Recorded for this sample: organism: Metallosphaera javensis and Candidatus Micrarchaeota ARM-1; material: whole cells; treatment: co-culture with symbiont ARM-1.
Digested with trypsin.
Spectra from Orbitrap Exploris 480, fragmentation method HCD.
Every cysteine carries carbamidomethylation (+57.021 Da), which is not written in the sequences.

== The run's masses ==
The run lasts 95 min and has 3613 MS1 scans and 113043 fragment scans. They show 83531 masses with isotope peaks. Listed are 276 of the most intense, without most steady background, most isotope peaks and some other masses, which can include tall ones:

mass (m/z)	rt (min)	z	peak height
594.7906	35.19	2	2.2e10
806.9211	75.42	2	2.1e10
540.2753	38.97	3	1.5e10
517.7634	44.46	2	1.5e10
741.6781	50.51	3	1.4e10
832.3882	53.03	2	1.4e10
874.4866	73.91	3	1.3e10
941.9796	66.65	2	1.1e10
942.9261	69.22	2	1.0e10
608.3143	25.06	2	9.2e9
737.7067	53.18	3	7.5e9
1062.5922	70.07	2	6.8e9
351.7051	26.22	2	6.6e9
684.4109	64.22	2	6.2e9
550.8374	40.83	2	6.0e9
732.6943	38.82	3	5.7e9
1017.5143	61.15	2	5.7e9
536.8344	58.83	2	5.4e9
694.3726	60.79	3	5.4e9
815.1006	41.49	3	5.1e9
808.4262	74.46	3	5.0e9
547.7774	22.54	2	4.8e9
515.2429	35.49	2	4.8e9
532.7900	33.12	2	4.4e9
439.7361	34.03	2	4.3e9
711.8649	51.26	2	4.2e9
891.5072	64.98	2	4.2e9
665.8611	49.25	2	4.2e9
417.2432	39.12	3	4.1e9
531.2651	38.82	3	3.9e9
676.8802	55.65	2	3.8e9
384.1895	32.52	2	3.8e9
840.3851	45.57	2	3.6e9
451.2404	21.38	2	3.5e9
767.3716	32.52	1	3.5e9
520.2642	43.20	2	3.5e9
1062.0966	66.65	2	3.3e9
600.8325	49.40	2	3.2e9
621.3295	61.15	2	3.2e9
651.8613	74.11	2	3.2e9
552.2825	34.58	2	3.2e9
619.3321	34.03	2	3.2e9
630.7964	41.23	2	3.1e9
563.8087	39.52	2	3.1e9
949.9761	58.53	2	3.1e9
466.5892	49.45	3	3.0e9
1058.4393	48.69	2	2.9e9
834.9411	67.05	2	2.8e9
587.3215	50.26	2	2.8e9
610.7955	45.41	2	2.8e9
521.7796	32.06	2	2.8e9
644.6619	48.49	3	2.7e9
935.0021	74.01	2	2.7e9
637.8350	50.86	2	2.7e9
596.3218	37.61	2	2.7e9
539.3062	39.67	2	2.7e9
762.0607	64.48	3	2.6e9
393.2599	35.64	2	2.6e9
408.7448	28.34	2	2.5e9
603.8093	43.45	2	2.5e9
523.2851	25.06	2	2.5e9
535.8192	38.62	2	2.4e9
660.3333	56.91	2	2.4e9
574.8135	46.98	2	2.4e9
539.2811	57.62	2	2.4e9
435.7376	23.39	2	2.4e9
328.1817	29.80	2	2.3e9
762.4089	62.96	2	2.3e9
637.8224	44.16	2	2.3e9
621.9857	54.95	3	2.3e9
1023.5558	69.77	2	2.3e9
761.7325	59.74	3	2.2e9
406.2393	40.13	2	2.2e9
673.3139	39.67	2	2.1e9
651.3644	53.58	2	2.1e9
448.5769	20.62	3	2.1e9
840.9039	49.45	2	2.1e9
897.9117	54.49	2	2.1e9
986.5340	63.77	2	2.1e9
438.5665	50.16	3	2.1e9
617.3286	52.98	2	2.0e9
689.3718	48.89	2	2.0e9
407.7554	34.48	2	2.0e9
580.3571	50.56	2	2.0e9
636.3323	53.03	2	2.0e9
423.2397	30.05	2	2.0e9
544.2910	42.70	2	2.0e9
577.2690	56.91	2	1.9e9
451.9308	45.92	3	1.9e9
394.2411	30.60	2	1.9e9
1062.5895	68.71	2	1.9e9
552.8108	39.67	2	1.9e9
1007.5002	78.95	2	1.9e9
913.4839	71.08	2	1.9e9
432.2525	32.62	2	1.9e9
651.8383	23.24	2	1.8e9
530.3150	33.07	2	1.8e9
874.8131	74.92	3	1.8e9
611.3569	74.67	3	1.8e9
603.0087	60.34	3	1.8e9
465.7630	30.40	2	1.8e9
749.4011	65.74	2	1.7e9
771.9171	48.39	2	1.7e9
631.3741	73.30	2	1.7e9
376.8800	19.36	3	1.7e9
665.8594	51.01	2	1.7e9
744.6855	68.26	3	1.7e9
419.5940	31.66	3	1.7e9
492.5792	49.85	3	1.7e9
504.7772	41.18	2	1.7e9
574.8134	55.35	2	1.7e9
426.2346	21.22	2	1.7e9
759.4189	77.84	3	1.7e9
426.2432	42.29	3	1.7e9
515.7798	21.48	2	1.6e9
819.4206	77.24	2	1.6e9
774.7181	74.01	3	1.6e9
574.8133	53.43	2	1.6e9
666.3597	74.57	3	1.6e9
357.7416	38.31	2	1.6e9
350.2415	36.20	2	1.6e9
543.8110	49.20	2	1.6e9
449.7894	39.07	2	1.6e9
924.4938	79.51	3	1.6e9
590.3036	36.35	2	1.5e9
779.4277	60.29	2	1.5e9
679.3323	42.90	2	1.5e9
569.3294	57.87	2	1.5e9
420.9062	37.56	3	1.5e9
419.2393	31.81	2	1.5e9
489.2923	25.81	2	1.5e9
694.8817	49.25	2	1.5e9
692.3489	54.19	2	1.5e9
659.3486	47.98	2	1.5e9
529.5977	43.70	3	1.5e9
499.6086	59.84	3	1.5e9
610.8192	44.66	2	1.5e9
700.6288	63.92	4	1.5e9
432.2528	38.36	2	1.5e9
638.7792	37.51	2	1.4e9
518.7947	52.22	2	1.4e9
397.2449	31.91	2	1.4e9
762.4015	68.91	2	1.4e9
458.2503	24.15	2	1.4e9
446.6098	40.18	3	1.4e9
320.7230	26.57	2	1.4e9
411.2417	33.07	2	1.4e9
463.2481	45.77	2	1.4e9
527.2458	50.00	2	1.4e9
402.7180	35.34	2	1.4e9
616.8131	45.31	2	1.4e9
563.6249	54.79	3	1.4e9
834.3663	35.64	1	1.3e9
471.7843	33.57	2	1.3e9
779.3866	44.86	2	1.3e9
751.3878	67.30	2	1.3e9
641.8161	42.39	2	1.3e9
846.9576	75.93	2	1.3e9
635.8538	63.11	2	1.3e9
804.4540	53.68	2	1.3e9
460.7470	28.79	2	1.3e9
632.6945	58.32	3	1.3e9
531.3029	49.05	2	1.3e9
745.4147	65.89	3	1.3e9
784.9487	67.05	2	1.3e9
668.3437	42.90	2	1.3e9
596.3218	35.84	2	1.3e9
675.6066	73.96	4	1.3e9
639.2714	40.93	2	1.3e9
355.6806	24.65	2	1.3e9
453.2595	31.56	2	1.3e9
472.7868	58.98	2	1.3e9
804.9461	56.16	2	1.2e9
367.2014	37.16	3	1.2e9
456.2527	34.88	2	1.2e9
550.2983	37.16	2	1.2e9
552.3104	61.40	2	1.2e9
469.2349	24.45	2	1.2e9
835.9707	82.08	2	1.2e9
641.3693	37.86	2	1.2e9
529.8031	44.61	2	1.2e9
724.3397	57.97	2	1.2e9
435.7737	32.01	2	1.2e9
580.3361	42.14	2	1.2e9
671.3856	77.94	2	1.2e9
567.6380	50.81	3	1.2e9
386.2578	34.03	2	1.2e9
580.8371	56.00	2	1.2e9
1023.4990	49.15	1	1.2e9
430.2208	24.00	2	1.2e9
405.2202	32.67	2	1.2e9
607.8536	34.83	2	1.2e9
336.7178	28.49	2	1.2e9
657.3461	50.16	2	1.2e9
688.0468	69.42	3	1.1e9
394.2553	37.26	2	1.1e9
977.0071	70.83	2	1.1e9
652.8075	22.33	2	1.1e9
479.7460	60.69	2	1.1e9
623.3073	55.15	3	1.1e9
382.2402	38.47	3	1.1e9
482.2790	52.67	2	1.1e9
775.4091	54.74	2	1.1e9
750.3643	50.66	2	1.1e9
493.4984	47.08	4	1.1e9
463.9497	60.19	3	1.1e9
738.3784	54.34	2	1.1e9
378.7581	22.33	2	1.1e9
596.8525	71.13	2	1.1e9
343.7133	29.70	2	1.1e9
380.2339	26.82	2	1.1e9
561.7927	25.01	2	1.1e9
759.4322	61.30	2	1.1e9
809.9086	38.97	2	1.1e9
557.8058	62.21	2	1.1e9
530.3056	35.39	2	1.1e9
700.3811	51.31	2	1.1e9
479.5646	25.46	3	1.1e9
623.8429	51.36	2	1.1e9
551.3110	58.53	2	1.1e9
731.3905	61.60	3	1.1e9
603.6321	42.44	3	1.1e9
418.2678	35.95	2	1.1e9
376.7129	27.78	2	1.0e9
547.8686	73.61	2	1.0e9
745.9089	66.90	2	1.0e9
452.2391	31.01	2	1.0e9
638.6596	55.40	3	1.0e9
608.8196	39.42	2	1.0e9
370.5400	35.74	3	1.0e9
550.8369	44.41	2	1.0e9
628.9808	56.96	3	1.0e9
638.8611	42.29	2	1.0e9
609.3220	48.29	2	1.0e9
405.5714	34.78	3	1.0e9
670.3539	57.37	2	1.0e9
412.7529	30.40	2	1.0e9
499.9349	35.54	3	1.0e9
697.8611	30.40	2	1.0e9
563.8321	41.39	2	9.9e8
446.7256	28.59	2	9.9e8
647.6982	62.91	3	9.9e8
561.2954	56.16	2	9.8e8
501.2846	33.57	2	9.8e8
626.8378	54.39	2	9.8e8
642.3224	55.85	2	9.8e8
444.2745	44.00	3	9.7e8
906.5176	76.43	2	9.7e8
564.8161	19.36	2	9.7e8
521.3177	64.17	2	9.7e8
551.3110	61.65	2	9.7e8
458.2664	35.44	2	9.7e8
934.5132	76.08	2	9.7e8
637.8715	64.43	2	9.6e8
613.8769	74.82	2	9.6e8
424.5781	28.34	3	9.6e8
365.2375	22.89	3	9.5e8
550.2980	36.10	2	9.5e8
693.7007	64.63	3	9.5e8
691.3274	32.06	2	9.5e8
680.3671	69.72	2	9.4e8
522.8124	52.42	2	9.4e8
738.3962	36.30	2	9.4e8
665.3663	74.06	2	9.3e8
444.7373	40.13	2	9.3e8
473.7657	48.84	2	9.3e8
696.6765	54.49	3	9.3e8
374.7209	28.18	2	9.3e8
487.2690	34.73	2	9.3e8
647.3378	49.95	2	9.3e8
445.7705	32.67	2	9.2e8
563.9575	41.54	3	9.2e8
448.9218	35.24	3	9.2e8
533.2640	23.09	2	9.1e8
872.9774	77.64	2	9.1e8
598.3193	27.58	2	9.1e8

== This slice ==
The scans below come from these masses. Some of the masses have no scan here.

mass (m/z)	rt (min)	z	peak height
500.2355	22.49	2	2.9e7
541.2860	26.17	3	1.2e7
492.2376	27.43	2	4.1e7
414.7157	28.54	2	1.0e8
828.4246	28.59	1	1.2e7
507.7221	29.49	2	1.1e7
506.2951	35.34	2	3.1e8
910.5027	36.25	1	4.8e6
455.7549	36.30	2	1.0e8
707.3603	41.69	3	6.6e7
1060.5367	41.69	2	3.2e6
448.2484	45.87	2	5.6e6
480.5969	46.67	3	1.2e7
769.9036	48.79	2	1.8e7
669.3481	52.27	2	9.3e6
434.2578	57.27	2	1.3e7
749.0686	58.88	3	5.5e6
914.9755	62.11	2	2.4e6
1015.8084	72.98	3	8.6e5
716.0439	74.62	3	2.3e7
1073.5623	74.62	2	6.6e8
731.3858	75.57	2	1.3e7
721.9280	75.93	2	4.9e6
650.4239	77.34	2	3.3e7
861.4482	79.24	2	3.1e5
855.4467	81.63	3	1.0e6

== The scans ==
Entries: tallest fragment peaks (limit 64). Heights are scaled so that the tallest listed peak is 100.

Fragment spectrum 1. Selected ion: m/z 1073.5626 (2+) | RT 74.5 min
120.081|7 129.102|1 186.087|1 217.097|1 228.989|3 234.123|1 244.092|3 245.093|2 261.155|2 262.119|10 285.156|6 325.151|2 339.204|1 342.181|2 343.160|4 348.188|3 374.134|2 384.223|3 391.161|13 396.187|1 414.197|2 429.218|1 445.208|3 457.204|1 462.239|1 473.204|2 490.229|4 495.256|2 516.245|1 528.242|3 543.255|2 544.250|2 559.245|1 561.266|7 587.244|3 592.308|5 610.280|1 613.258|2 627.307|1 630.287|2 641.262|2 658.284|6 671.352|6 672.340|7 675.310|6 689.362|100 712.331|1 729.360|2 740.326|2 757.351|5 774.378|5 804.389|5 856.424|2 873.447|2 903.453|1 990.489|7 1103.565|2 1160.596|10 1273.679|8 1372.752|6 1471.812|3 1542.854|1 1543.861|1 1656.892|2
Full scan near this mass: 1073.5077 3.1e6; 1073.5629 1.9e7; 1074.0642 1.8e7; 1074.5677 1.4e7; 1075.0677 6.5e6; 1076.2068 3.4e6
Marked peaks: y2 +NK 261.16 | y3 +S 348.19 | y4 +F 495.26 | y5 +P 592.31 | y6 +P 689.36 | y7 +D 804.39 | y8 +V 903.45 | y9 +S 990.49 | y10 +I 1103.57 | y11 +G 1160.60 | y12 +L 1273.68 | y13 +V 1372.75 | y14 +V 1471.81 | y15 +A 1542.85 | y16 +N 1656.89 | b2 +FN 262.12 | b3 +E 391.16 | b4 +V 490.23 | b6 +NA 675.31 | b7 +V 774.38 | b8 +V 873.45 | y1-18 129.10 | y6-18 671.35 | y6-17 672.34 | b2-17 245.09 | b3-17 374.13 | b4-17 473.20 | b5-17 587.24 | b6-17 658.28 | b7-17 757.35 | b8-17 856.42 | a2 234.12 | NA internal 186.09 | NE internal 244.09 | VNA internal 285.16 | NEV-18 internal 325.15 | PPF internal 342.18 | NEV internal 343.16 | VNAV internal 384.22 | EVNA internal 414.20 | NEVN internal 457.20 | PPFSN internal 543.26 | imm F 120.08 | y15 isotope 1543.86
Match: FNEVNAVVLGISVDPPFSNK
Confidence in the match: 0.50
Could also be: FNEVNAVVIGISVDPPFSNK (prob. 0.50)
These differ only by I and L, which have the same mass.

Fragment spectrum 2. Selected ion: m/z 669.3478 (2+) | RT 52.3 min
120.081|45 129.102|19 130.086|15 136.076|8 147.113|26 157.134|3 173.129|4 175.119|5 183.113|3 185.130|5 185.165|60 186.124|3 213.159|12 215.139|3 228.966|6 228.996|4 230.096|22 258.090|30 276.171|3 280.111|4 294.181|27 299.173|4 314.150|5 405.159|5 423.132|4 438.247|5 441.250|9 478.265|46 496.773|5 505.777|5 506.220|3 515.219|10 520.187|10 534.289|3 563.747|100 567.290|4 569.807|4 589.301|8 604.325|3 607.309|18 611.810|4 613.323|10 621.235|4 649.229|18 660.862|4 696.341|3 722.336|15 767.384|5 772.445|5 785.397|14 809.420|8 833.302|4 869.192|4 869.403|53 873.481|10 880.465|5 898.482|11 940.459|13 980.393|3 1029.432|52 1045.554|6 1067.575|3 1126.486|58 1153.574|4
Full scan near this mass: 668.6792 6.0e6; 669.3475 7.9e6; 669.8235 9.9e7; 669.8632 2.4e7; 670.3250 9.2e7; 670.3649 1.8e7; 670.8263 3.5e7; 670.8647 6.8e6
Marked peaks: y1 +R 175.12 | y6 809.42 | y7 +M 940.46 | y9 +NV 1153.57 | b2 +LA 185.13 | b3 +N 299.17 | a2 157.13 | imm Y 136.08
Match: LANVMQELTYR
Confidence in the match: 0.90

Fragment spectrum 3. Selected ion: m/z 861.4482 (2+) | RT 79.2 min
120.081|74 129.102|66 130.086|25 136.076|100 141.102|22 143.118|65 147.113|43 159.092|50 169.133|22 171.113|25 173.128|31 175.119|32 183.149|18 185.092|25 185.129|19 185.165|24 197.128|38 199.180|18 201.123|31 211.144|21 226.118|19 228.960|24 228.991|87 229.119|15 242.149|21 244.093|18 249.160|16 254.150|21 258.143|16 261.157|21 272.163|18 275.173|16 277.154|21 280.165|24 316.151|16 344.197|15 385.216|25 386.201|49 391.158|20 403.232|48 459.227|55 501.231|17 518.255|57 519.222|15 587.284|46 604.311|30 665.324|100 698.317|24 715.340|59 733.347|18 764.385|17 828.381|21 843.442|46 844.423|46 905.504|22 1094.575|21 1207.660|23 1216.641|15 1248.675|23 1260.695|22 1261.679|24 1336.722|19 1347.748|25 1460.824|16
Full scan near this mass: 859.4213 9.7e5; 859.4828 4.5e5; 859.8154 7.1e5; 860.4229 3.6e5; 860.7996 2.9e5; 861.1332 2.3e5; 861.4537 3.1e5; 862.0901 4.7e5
Marked peaks: no assignments
Match: none found

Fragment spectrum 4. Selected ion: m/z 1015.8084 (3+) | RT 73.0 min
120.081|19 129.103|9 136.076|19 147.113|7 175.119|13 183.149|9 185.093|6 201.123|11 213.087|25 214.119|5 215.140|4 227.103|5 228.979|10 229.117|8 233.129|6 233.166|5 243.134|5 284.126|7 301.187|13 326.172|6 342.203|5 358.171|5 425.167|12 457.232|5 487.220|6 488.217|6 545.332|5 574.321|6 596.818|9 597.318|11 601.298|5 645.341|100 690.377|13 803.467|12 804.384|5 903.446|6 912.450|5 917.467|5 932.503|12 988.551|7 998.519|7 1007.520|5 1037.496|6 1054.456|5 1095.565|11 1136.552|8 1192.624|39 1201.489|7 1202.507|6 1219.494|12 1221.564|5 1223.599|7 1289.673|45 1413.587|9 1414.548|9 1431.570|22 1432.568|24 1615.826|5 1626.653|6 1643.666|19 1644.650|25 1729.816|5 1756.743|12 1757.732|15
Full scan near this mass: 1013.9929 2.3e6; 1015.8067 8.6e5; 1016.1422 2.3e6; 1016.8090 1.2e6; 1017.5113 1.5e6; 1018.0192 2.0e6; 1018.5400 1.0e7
Marked peaks: y1 +R 175.12 | y6 690.38 | y7 +I 803.47 | y8 +E 932.50 | y9 +Y 1095.57 | y10 +P 1192.62 | y10^2+ 596.82 | y11 +P 1289.67 | y11^2+ 645.34 | b9 1219.49 | b11 +PD 1431.57 | b13 +PD 1643.67 | b14 +L 1756.74 | b2-18 213.09 | b9-18 1201.49 | b11-17 1414.55 | IS internal 201.12 | EI-28 internal 215.14 | DL internal 229.12 | EI internal 243.13 | PDL internal 326.17 | DLI internal 342.20 | PDPD internal 425.17 | PPYE internal 487.22 | imm F 120.08 | imm Y 136.08 | y10^2+ isotope 597.32 | b11 isotope 1432.57 | b14 isotope 1757.73
Match: ETDEDYRYFPDPDLPPYEISSDLIR
Confidence in the match: 0.90

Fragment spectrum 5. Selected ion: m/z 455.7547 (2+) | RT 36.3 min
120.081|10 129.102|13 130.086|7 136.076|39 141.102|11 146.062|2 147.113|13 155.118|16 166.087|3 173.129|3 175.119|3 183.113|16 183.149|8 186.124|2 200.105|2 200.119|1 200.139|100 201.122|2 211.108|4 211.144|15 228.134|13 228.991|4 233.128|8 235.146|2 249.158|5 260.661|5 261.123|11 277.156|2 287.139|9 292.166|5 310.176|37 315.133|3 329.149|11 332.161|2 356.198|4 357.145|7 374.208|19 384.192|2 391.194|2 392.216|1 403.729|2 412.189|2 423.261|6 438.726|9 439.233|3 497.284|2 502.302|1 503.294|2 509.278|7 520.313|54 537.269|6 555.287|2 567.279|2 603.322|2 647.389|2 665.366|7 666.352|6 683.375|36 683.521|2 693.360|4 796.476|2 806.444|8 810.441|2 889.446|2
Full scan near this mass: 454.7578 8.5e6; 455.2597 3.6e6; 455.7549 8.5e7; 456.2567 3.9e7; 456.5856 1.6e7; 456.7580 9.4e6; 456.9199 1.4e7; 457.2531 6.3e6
Marked peaks: y1 +K 147.11 | y2 +Y 310.18 | y3 +L 423.26 | y4 +P 520.31 | y4^2+ 260.66 | y5 +Y 683.38 | b2 +NI 228.13 | b3 +Y 391.19 | y1-18 129.10 | y1-17 130.09 | y2-18 292.17 | y4-18 502.30 | y5-17 666.35 | b2-17 211.11 | a2 200.14 | PL-28 internal 183.15 | PL internal 211.14 | YP-28 internal 233.13 | IY-28 internal 249.16 | YP internal 261.12 | IY internal 277.16 | IYP internal 374.21 | YPLY internal 537.27 | imm Y 136.08
Match: NIYPLYK
Confidence in the match: 0.95

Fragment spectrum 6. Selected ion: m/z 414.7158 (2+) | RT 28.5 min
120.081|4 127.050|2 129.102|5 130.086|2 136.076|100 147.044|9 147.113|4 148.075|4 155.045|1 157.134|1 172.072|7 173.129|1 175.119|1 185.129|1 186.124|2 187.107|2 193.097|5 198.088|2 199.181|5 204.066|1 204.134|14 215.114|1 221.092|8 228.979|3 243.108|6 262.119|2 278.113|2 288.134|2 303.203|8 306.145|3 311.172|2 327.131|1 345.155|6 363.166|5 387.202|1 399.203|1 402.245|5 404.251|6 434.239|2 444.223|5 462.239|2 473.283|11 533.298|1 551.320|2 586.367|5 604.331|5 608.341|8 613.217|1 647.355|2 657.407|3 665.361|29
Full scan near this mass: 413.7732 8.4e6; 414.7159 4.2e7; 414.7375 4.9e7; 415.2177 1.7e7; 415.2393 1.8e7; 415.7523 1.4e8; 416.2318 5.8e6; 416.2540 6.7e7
Marked peaks: y1 +K 147.11 | y2 +G 204.13 | y3 +V 303.20 | y4 +T 404.25 | y5 +F 551.32 | y6 +G 608.34 | y7 +G 665.36 | b2 +YG 221.09 | b3 +G 278.11 | y1-18 129.10 | y1-17 130.09 | y2-18 186.12 | y2-17 187.11 | y7-18 647.36 | a2 193.10 | GGF internal 262.12 | GFT-18 internal 288.13 | GFT internal 306.15 | GGFT internal 363.17 | imm F 120.08 | imm Y 136.08
Match: YGGFTVGK
Confidence in the match: 0.99

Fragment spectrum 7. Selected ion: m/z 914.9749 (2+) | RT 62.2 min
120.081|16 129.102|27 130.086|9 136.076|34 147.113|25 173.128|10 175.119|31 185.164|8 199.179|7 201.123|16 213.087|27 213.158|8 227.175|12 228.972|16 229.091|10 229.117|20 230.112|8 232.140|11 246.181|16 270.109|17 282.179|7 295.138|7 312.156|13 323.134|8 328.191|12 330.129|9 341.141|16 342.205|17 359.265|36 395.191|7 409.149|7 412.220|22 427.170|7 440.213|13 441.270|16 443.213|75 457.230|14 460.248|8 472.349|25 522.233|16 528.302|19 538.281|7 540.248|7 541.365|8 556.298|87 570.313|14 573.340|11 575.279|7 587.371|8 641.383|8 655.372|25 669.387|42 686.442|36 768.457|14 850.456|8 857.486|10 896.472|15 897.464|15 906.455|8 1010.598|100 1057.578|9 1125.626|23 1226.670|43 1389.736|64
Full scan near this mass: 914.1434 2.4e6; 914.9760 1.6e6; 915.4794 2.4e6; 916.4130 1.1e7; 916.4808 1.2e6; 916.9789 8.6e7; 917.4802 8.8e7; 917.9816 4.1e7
Marked peaks: y1 +R 175.12 | y2 +G 232.14 | y4 +VE 460.25 | y5 +I 573.34 | y9 1010.60 | y10 +D 1125.63 | y11 +T 1226.67 | y12 +Y 1389.74 | b5 440.21 | y6-17 669.39 | b4-18 323.13 | a5 412.22 | precursor-17^2+ 906.46 | IV-28 internal 185.16 | LI-28 internal 199.18 | VE-28 internal 201.12 | PD internal 213.09 | IV internal 213.16 | LI internal 227.18 | VE internal 229.12 | GPD internal 270.11 | PDV internal 312.16 | IVE internal 342.21 | imm Y 136.08
Match: AGPDVYTDPNLIIVEGR
Confidence in the match: 0.99

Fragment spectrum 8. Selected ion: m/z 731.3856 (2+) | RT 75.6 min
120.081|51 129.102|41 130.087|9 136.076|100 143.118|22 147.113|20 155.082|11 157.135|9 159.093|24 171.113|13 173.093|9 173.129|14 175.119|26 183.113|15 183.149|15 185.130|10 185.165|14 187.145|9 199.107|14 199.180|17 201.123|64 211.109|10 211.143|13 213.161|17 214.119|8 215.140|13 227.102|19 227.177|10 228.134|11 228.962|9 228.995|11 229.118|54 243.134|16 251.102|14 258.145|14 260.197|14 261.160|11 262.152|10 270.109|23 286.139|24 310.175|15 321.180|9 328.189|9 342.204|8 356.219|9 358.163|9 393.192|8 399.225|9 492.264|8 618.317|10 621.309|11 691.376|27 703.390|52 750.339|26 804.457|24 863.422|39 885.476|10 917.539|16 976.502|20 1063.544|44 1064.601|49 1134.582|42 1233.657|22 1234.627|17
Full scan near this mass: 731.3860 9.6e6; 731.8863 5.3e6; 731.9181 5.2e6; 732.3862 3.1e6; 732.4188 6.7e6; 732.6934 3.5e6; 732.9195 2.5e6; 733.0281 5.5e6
Marked peaks: y1 +R 175.12 | y2 +S 262.15 | y3 +M 393.19 | y4 +V 492.26 | y5 +E 621.31 | y6 +E 750.34 | y7 +L 863.42 | y8 +L 976.50 | y9 +S 1063.54 | y10 +A 1134.58 | y11 +V 1233.66 | b2 +EV 229.12 | b3 +V 328.19 | b4 +A 399.23 | b2-18 211.11 | b3-18 310.18 | a2 201.12 | VAS internal 258.15 | LLE internal 356.22 | EEV internal 358.16
Match: EVVASLLEEVMSR
Confidence in the match: 0.99

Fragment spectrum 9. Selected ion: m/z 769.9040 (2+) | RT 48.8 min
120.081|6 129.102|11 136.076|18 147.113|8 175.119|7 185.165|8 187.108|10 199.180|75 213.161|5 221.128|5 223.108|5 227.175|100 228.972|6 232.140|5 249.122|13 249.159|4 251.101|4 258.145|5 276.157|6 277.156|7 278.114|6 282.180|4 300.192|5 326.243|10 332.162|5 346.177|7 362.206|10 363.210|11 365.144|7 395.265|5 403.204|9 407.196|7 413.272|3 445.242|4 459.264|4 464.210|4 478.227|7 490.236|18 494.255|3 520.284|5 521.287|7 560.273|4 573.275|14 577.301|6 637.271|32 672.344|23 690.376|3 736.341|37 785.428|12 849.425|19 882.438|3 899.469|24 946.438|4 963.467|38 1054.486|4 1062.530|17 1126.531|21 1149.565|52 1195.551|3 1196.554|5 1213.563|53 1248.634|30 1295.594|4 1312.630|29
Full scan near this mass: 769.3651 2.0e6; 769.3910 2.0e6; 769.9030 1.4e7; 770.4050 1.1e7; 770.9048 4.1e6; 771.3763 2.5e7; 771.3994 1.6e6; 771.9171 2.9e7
Marked peaks: y1 +R 175.12 | y2 +G 232.14 | y4 +GN 403.20 | y5 +S 490.24 | y6 +M[Oxidation] 637.27 | y7 +V 736.34 | y8 +L 849.43 | y9 +N 963.47 | y10 +Y 1126.53 | y11 +S 1213.56 | y12 +V 1312.63 | b2 +IL 227.18 | b3 +V 326.24 | b4 +S 413.27 | b6 +YN 690.38 | y6-64 573.28 | y7-64 672.34 | y8-64 785.43 | y9-64 899.47 | y9-17 946.44 | y10-64 1062.53 | y11-64 1149.57 | y11-18 1195.55 | y12-64 1248.63 | y12-17 1295.59 | b4-18 395.27 | a2 199.18 | LV-28 internal 185.17 | VS internal 187.11 | LV internal 213.16 | SY-28 internal 223.11 | SY internal 251.10 | YN internal 278.11 | LVS-18 internal 282.18 | LVS internal 300.19 | SYN internal 365.14 | VSYN internal 464.21 | SYNL internal 478.23 | imm Y 136.08
Match: ILVSYNLVM[Oxidation]SGNGR
Confidence in the match: 0.99

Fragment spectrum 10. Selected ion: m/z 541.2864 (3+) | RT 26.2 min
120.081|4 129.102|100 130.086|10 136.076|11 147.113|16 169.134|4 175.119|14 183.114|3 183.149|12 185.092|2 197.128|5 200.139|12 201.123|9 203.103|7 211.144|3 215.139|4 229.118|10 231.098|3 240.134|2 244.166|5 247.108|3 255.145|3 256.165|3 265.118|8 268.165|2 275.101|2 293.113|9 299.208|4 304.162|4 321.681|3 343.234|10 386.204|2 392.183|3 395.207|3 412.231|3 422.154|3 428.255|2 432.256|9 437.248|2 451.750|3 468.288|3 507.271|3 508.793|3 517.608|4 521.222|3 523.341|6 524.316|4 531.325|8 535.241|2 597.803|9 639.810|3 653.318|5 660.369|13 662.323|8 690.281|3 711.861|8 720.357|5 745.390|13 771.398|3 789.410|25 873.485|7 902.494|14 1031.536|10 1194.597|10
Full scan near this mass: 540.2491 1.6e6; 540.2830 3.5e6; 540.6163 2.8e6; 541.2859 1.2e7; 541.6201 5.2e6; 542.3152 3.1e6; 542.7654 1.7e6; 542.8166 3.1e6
Marked peaks: no assignments
Match: no peptide assigned

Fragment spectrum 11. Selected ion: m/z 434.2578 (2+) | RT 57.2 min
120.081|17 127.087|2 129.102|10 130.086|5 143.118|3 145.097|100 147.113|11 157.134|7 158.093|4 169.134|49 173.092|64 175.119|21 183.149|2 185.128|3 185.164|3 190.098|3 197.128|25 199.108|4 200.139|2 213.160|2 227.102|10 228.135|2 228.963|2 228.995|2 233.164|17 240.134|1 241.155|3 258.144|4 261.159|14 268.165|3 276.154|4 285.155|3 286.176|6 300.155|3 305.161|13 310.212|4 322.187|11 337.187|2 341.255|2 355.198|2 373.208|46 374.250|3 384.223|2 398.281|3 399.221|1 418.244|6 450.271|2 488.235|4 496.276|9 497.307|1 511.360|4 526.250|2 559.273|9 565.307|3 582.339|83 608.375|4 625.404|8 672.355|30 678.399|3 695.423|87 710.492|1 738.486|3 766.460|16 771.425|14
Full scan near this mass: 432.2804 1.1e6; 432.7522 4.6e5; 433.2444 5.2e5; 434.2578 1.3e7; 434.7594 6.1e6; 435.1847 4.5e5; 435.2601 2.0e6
Marked peaks: y1 +R 175.12 | y2 +F 322.19 | y4 +FL 582.34 | y5 +L 695.42 | y6 +A 766.46 | b2 +TA 173.09 | b3 +L 286.18 | y1-17 158.09 | y2-17 305.16 | y3-17 418.24 | y4-17 565.31 | y5-17 678.40 | b3-18 268.17 | a2 145.10 | AL-28 internal 157.13 | AL internal 185.13 | LF-28 internal 233.16 | LF internal 261.16 | imm F 120.08
Match: TALFLFR
Confidence in the match: 0.95

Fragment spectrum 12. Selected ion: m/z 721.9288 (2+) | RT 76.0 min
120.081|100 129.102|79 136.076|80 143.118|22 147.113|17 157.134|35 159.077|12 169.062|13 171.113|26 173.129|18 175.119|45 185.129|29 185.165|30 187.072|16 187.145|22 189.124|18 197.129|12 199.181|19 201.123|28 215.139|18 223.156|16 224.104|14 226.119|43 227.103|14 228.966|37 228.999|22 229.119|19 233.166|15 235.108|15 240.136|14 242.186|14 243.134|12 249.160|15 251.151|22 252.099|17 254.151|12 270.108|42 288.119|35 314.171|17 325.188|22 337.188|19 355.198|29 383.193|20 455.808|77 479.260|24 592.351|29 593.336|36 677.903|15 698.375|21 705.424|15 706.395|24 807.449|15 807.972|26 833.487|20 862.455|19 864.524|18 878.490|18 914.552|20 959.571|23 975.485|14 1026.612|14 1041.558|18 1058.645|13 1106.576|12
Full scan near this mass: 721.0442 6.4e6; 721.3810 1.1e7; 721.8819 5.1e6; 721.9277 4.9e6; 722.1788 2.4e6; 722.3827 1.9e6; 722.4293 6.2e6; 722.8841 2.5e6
Marked peaks: no assignments
Match: no reliable match

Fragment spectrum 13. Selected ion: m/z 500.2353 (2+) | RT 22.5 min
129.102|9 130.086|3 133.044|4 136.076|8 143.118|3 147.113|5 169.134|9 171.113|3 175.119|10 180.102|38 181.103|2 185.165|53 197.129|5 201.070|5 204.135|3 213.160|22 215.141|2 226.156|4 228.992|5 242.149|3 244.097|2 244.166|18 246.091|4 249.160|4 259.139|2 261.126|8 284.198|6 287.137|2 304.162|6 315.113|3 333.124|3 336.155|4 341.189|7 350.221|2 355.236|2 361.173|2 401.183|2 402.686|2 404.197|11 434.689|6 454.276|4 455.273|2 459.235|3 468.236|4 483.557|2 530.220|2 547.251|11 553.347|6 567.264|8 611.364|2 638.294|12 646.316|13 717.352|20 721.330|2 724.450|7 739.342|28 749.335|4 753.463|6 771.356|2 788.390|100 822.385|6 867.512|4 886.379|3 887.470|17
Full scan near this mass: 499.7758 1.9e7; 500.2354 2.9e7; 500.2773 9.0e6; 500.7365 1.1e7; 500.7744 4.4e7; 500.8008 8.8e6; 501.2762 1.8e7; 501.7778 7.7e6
Marked peaks: y1 +K 147.11 | y2 +P 244.17 | y3 +C 404.20 | y4 +Y 567.26 | y5 +A 638.29 | y6 +T 739.34 | y7 +M[Oxidation] 886.38 | b2 +LM[Oxidation] 261.13 | y1-18 129.10 | y1-17 130.09 | y2-18 226.16 | y6-18 721.33 | y6-18^2+ 361.17 | y7-64 822.39 | y7-18^2+ 434.69 | b2-64 197.13 | precursor-64^2+ 468.24 | TAY internal 336.16 | imm C(cam) 133.04 | imm Y 136.08
Match: LM[Oxidation]TAYCPK
Confidence in the match: 0.99

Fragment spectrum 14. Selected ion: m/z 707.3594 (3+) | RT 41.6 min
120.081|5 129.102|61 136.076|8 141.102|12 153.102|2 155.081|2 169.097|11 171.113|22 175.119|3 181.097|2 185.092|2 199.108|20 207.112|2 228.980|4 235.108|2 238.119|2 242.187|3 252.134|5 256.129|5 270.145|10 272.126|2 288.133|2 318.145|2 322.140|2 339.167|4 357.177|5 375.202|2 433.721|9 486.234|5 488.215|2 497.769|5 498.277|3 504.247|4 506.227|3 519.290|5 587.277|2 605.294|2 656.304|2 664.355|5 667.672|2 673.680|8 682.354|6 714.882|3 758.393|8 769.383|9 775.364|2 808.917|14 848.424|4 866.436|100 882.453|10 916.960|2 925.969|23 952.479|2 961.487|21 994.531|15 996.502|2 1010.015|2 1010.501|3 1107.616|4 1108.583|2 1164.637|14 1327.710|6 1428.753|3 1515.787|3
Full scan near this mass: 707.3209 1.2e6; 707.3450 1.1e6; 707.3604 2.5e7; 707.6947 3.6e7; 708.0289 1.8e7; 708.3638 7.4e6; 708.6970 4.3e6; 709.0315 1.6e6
Marked peaks: y1 +R 175.12 | y5 519.29 | y6 +Y 682.35 | y7 +S 769.38 | y8 +P 866.44 | y8^2+ 433.72 | y9 +K 994.53 | y9^2+ 497.77 | y10 +L 1107.62 | y11 +G 1164.64 | y12 +Y 1327.71 | y12^2+ 664.36 | y13 +T 1428.75 | y13^2+ 714.88 | y14 +S 1515.79 | y14^2+ 758.39 | y15^2+ +T 808.92 | y16^2+ +F 882.45 | y17^2+ +S 925.97 | y18^2+ +A 961.49 | y19^2+ +P 1010.02 | y19^3+ 673.68 | b2 +TP 199.11 | b3 +A 270.15 | b4 +S 357.18 | b5 +F 504.25 | b6 +T 605.29 | y8-18 848.42 | y17-18^2+ 916.96 | y18-18^2+ 952.48 | b2-18 181.10 | b3-18 252.13 | b4-18 339.17 | b5-18 486.23 | b6-18 587.28 | b8-18 775.36 | a2 171.11 | PA-28 internal 141.10 | PA internal 169.10 | PS internal 185.09 | SF-28 internal 207.11 | SF internal 235.11 | PAS-18 internal 238.12 | LK internal 242.19 | PAS internal 256.13 | TYG internal 322.14 | PSYGT internal 506.23 | imm F 120.08 | imm Y 136.08
Match: TPASFTSTYGLKPSYGTVSR
Confidence in the match: 0.99

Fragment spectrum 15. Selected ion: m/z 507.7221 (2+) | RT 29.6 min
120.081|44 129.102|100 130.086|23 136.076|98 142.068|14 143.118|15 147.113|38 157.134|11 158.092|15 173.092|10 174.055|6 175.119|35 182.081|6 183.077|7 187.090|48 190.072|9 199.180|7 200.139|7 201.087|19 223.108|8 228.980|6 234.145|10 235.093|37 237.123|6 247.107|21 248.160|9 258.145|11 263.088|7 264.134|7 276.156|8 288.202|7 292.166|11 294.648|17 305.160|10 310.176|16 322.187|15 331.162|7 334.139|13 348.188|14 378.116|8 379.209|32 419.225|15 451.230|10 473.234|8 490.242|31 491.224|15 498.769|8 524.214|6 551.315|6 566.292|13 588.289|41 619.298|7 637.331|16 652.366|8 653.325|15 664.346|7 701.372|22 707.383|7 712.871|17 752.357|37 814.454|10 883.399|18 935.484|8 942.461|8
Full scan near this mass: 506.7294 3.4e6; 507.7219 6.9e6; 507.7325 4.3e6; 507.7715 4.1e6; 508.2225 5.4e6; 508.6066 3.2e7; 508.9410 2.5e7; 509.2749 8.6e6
Marked peaks: y1 +K 147.11 | y2 +S 234.15 | y3 +N 348.19 | y4 +A 419.23 | y5 +F 566.29 | y6 +A 637.33 | y7 +D 752.36 | y8 +M 883.40 | b2 +MM 263.09 | b3 +D 378.12 | y1-18 129.10 | y1-17 130.09 | y3-17 331.16 | a2 235.09 | DAF internal 334.14 | imm F 120.08
Match: MMDAFANSK
Confidence in the match: 0.99

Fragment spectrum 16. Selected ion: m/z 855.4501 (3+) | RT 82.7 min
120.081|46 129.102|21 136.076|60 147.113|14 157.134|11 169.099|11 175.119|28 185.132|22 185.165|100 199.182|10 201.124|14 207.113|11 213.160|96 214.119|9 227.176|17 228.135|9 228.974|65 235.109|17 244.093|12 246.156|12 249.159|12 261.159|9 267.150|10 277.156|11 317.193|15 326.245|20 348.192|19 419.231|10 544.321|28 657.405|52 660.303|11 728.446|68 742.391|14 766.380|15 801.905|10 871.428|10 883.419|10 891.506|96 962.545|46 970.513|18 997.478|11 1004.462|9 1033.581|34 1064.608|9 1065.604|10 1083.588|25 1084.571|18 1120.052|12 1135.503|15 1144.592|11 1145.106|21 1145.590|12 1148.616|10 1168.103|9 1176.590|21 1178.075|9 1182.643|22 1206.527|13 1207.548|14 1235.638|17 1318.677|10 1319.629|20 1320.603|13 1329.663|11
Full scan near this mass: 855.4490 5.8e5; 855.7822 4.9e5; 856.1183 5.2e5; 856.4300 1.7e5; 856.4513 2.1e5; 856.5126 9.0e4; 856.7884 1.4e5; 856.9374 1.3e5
Marked peaks: no assignments
Match: unknown

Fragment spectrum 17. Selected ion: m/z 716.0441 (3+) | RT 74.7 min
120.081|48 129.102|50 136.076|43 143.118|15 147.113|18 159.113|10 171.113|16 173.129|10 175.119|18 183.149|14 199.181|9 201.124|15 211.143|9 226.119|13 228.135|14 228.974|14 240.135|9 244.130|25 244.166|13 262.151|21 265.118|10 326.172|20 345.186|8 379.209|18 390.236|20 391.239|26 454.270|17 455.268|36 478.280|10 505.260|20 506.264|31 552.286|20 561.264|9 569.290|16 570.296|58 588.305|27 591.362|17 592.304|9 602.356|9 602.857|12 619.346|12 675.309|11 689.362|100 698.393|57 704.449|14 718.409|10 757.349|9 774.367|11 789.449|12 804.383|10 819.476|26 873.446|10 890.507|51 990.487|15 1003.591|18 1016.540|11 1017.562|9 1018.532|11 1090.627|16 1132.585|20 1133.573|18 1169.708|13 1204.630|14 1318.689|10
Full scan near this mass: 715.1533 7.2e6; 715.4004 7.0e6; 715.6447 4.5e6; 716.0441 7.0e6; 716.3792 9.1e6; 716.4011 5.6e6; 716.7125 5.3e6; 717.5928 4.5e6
Marked peaks: y1 +K 147.11 | y5 592.30 | y6 +P 689.36 | y6^2+ 345.19 | y7 +D 804.38 | y9 +SV 990.49 | y10^2+ +I 552.29 | b6 675.31 | b7 +V 774.37 | b8 +V 873.45 | y1-18 129.10 | y2-17 244.13 | b7-17 757.35 | imm F 120.08
Match: FNEVNAVVLGISVDPPFSNK
Confidence in the match: 0.45
Could also be: FNEVNAVVIGISVDPPFSNK (prob. 0.45)
These differ only by I and L, which have the same mass.

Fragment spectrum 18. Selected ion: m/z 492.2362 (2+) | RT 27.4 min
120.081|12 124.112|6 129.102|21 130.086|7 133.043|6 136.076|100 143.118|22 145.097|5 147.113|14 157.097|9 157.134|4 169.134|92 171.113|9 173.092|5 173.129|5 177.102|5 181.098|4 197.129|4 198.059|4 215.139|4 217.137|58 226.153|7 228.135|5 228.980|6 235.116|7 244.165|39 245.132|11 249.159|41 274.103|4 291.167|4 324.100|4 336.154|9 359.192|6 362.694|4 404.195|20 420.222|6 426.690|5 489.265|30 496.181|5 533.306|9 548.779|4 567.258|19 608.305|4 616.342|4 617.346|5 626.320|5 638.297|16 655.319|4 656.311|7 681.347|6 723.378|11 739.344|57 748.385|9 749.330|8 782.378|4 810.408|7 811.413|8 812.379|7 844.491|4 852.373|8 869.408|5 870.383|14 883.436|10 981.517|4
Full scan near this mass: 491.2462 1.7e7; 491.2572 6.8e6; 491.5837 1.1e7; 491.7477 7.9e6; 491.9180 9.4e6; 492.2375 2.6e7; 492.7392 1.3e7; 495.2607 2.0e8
Relative to scan 13, the neutral mass is about 16.00 Da lighter. Recurring here: scan 13's y1, y2, y3, y4, y5 and y6. Moved by the same mass: that scan's b2 to 245.13, y7 to 870.38.
Marked peaks: y1 +K 147.11 | y2 +P 244.17 | y3 +C 404.20 | y4 +Y 567.26 | y5 +A 638.30 | y6 +T 739.34 | y7 +M 870.38 | b2 +LM 245.13 | y1-18 129.10 | y1-17 130.09 | y2-18 226.15 | y7-18 852.37 | y7-18^2+ 426.69 | a2 217.14 | TA-28 internal 145.10 | TA internal 173.09 | YC internal 324.10 | TAY internal 336.15 | imm C(cam) 133.04 | imm Y 136.08
Match: LMTAYCPK
Confidence in the match: 0.99

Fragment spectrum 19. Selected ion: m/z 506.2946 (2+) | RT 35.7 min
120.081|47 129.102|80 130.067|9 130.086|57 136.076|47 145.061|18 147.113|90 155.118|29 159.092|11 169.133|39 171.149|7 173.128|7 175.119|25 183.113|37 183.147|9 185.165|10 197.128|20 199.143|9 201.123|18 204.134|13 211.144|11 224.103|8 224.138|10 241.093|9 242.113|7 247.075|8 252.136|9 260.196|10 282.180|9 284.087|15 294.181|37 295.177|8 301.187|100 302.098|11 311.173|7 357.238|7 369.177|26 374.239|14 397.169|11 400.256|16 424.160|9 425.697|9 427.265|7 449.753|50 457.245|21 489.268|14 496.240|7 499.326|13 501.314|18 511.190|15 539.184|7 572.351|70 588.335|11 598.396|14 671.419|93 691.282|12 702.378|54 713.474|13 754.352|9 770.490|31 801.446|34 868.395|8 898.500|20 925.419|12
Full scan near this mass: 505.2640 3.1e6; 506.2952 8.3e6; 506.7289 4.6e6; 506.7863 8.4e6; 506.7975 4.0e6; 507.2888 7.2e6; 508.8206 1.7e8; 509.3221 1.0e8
Marked peaks: y1 +K 147.11 | y2 +L 260.20 | y4 +GG 374.24 | y5 +D 489.27 | y6 +V 588.34 | y7 +N 702.38 | y8 +V 801.45 | y9 +P 898.50 | y9^2+ 449.75 | b2 +IP 211.14 | y1-18 129.10 | y1-17 130.09 | a2 183.15 | PVN internal 311.17
Match: IPVNVDGGLK
Confidence in the match: 0.99
Likely co-fragmented peptide: EGDIVVVPGK/2 at m/z 506.79, with y2 204.13 | y3 301.19 | b3 302.10 | y4 400.26 | y5 499.33 | y6 598.40

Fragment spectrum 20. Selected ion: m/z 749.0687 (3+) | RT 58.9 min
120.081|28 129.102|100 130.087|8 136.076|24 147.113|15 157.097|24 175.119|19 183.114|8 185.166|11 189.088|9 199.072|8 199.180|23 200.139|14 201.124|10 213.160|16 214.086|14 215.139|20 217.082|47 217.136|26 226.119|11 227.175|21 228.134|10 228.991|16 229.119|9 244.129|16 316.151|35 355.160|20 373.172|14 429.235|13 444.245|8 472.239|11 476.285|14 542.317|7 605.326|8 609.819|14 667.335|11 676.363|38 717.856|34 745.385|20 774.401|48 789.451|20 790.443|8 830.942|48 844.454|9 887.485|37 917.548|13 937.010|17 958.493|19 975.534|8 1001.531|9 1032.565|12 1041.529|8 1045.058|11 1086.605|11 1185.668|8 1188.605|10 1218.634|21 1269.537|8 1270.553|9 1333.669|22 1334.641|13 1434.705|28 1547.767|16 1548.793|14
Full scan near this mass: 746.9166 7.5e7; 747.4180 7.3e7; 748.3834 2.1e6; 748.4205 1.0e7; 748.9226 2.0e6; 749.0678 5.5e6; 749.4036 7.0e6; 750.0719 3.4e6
Marked peaks: y1 +R 175.12 | y4 +TTV 476.29 | y5 +E 605.33 | y6 +A 676.36 | y7 +I 789.45 | y8 +K 917.55 | y9 +D 1032.57 | y11 +GE 1218.63 | y11^2+ 609.82 | y12 +D 1333.67 | y12^2+ 667.34 | y13 +T 1434.71 | y13^2+ 717.86 | y14^2+ +L 774.40 | y15^2+ +I 830.94 | y16^2+ +I 887.49 | y17^2+ +V 937.01 | y18^2+ +E 1001.53 | y19^2+ +S 1045.06 | b2 +GV 157.10 | b3 +S 244.13 | b4 +E 373.17 | b5 +V 472.24 | b3-18 226.12 | b4-18 355.16 | a2 129.10 | a5 444.25 | TV-18 internal 183.11 | VI-28 internal 185.17 | SE-28 internal 189.09 | SE-18 internal 199.07 | II-28 internal 199.18 | TV internal 201.12 | VI internal 213.16 | LT internal 215.14 | SE internal 217.08 | II internal 227.18 | EV internal 229.12 | VSE internal 316.15 | SEVI internal 429.24
Match: GVSEVIILTDGEDKIAETTVR
Confidence in the match: 0.99

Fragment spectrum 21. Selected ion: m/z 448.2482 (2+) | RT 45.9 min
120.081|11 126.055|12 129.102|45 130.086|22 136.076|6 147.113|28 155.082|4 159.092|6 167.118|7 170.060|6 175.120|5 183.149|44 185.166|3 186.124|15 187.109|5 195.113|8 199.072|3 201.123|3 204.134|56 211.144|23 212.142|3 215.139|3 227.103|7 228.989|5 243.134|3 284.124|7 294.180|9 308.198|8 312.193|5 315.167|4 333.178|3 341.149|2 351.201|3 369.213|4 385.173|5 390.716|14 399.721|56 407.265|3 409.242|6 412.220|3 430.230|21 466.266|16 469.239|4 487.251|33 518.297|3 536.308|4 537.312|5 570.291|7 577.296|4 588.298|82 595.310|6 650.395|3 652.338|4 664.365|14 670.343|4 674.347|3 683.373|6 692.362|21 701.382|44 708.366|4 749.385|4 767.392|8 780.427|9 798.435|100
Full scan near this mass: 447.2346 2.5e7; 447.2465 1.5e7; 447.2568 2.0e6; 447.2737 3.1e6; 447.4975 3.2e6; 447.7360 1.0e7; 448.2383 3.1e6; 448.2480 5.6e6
Marked peaks: y1 +K 147.11 | y2 +G 204.13 | y3 +E 333.18 | y4 +P 430.23 | y5 +G 487.25 | y6 +T 588.30 | y7 +L 701.38 | y8 +P 798.44 | y8^2+ 399.72 | b2 +PP 195.11 | b3 +L 308.20 | b4 +T 409.24 | b5 +G 466.27 | b7 +PE 692.36 | b8 +G 749.39 | y1-18 129.10 | y1-17 130.09 | y2-18 186.12 | y2-17 187.11 | y3-18 315.17 | y4-18 412.22 | y5-18 469.24 | y6-18 570.29 | y7-18 683.37 | y8-18 780.43 | y8-18^2+ 390.72 | b7-18 674.35 | a2 167.12 | a7 664.37 | GP internal 155.08 | PL-28 internal 183.15 | PL internal 211.14 | LT internal 215.14 | PE internal 227.10 | GPE internal 284.12 | PLT-18 internal 294.18 | PLT internal 312.19 | PLTG internal 369.21 | TGPE internal 385.17 | PLTGPE internal 595.31
Match: PPLTGPEGK
Confidence in the match: 0.99

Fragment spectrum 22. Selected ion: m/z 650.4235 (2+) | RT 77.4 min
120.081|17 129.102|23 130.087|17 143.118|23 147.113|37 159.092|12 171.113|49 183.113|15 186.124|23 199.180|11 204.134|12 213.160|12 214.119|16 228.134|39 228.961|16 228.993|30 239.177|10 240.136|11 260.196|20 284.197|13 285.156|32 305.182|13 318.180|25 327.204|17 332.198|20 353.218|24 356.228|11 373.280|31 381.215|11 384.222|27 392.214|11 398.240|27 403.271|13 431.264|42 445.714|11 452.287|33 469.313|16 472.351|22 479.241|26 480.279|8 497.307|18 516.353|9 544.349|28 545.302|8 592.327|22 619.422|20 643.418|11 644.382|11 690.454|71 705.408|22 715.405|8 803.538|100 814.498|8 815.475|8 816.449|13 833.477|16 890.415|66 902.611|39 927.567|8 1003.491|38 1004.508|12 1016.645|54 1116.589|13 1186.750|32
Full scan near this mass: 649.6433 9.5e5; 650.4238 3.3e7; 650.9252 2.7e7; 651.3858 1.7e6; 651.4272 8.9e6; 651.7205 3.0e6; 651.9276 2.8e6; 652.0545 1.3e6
Marked peaks: y1 +K 147.11 | y2 +I 260.20 | y3 +L 373.28 | y4 +V 472.35 | y5 +F 619.42 | y6 +A 690.45 | y7 +L 803.54 | y8 +V 902.61 | y9 +N 1016.65 | y11 +GL 1186.75 | b2 +IG 171.11 | b3 +L 284.20 | b4 +N 398.24 | b5 +V 497.31 | b9 927.57 | y1-18 129.10 | y1-17 130.09 | b4-17 381.22 | b5-17 480.28 | a2 143.12 | a5 469.31 | NV-28 internal 186.12 | VL internal 213.16 | NV internal 214.12 | LN internal 228.13 | GLN internal 285.16 | AFV internal 318.18 | LNV internal 327.20 | LAF internal 332.20 | GLNV internal 384.22 | VLAF internal 431.26 | imm F 120.08
Match: IGLNVLAFVLIK
Confidence in the match: 0.99

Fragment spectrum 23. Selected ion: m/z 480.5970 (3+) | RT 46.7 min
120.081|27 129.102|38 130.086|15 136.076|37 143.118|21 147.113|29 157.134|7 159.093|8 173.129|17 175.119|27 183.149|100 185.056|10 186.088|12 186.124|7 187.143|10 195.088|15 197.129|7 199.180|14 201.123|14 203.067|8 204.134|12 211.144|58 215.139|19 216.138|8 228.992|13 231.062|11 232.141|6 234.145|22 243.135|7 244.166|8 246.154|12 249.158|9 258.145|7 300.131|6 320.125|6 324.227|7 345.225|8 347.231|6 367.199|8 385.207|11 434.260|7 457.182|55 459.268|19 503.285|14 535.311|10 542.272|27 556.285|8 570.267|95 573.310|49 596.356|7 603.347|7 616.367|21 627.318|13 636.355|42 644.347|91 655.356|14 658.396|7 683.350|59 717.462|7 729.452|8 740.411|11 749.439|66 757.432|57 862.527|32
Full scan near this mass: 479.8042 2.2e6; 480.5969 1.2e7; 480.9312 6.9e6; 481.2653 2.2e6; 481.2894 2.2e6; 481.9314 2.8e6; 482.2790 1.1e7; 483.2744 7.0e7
Marked peaks: y1 +R 175.12 | y2 +A 246.15 | y3 +V 345.23 | y4 +N 459.27 | y5 +N 573.31 | y6 +A 644.35 | y7 +I 757.43 | b2 +HG 195.09 | b4 +FD 457.18 | b5 +I 570.27 | b6 +I 683.35 | y5-17 556.29 | y6-17 627.32 | y7-17 740.41 | a5 542.27 | a6 655.36 | ANN internal 300.13 | GFD internal 320.13 | imm F 120.08
Match: HGFDIIIANNVAR
Confidence in the match: 0.99

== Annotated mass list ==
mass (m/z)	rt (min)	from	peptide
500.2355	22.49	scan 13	LM[Oxidation]TAYCPK
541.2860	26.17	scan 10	no label
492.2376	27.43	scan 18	LMTAYCPK
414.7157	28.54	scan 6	YGGFTVGK
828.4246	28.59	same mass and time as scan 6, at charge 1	YGGFTVGK
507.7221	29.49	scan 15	MMDAFANSK
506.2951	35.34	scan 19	IPVNVDGGLK
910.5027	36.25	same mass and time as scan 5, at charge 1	NIYPLYK
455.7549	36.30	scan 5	NIYPLYK
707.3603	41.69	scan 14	TPASFTSTYGLKPSYGTVSR
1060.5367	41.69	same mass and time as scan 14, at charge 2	TPASFTSTYGLKPSYGTVSR
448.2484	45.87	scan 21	PPLTGPEGK
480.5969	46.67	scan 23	HGFDIIIANNVAR
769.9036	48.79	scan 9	ILVSYNLVM[Oxidation]SGNGR
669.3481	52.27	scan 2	LANVMQELTYR
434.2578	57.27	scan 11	TALFLFR
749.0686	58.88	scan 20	GVSEVIILTDGEDKIAETTVR
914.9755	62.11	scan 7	AGPDVYTDPNLIIVEGR
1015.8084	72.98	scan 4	ETDEDYRYFPDPDLPPYEISSDLIR
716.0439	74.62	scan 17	FNEVNAVVLGISVDPPFSNK (I or L uncertain)
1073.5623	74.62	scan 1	FNEVNAVVLGISVDPPFSNK (I or L uncertain)
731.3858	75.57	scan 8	EVVASLLEEVMSR
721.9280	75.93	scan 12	no label
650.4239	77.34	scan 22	IGLNVLAFVLIK
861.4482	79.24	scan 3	no label
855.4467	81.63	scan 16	no label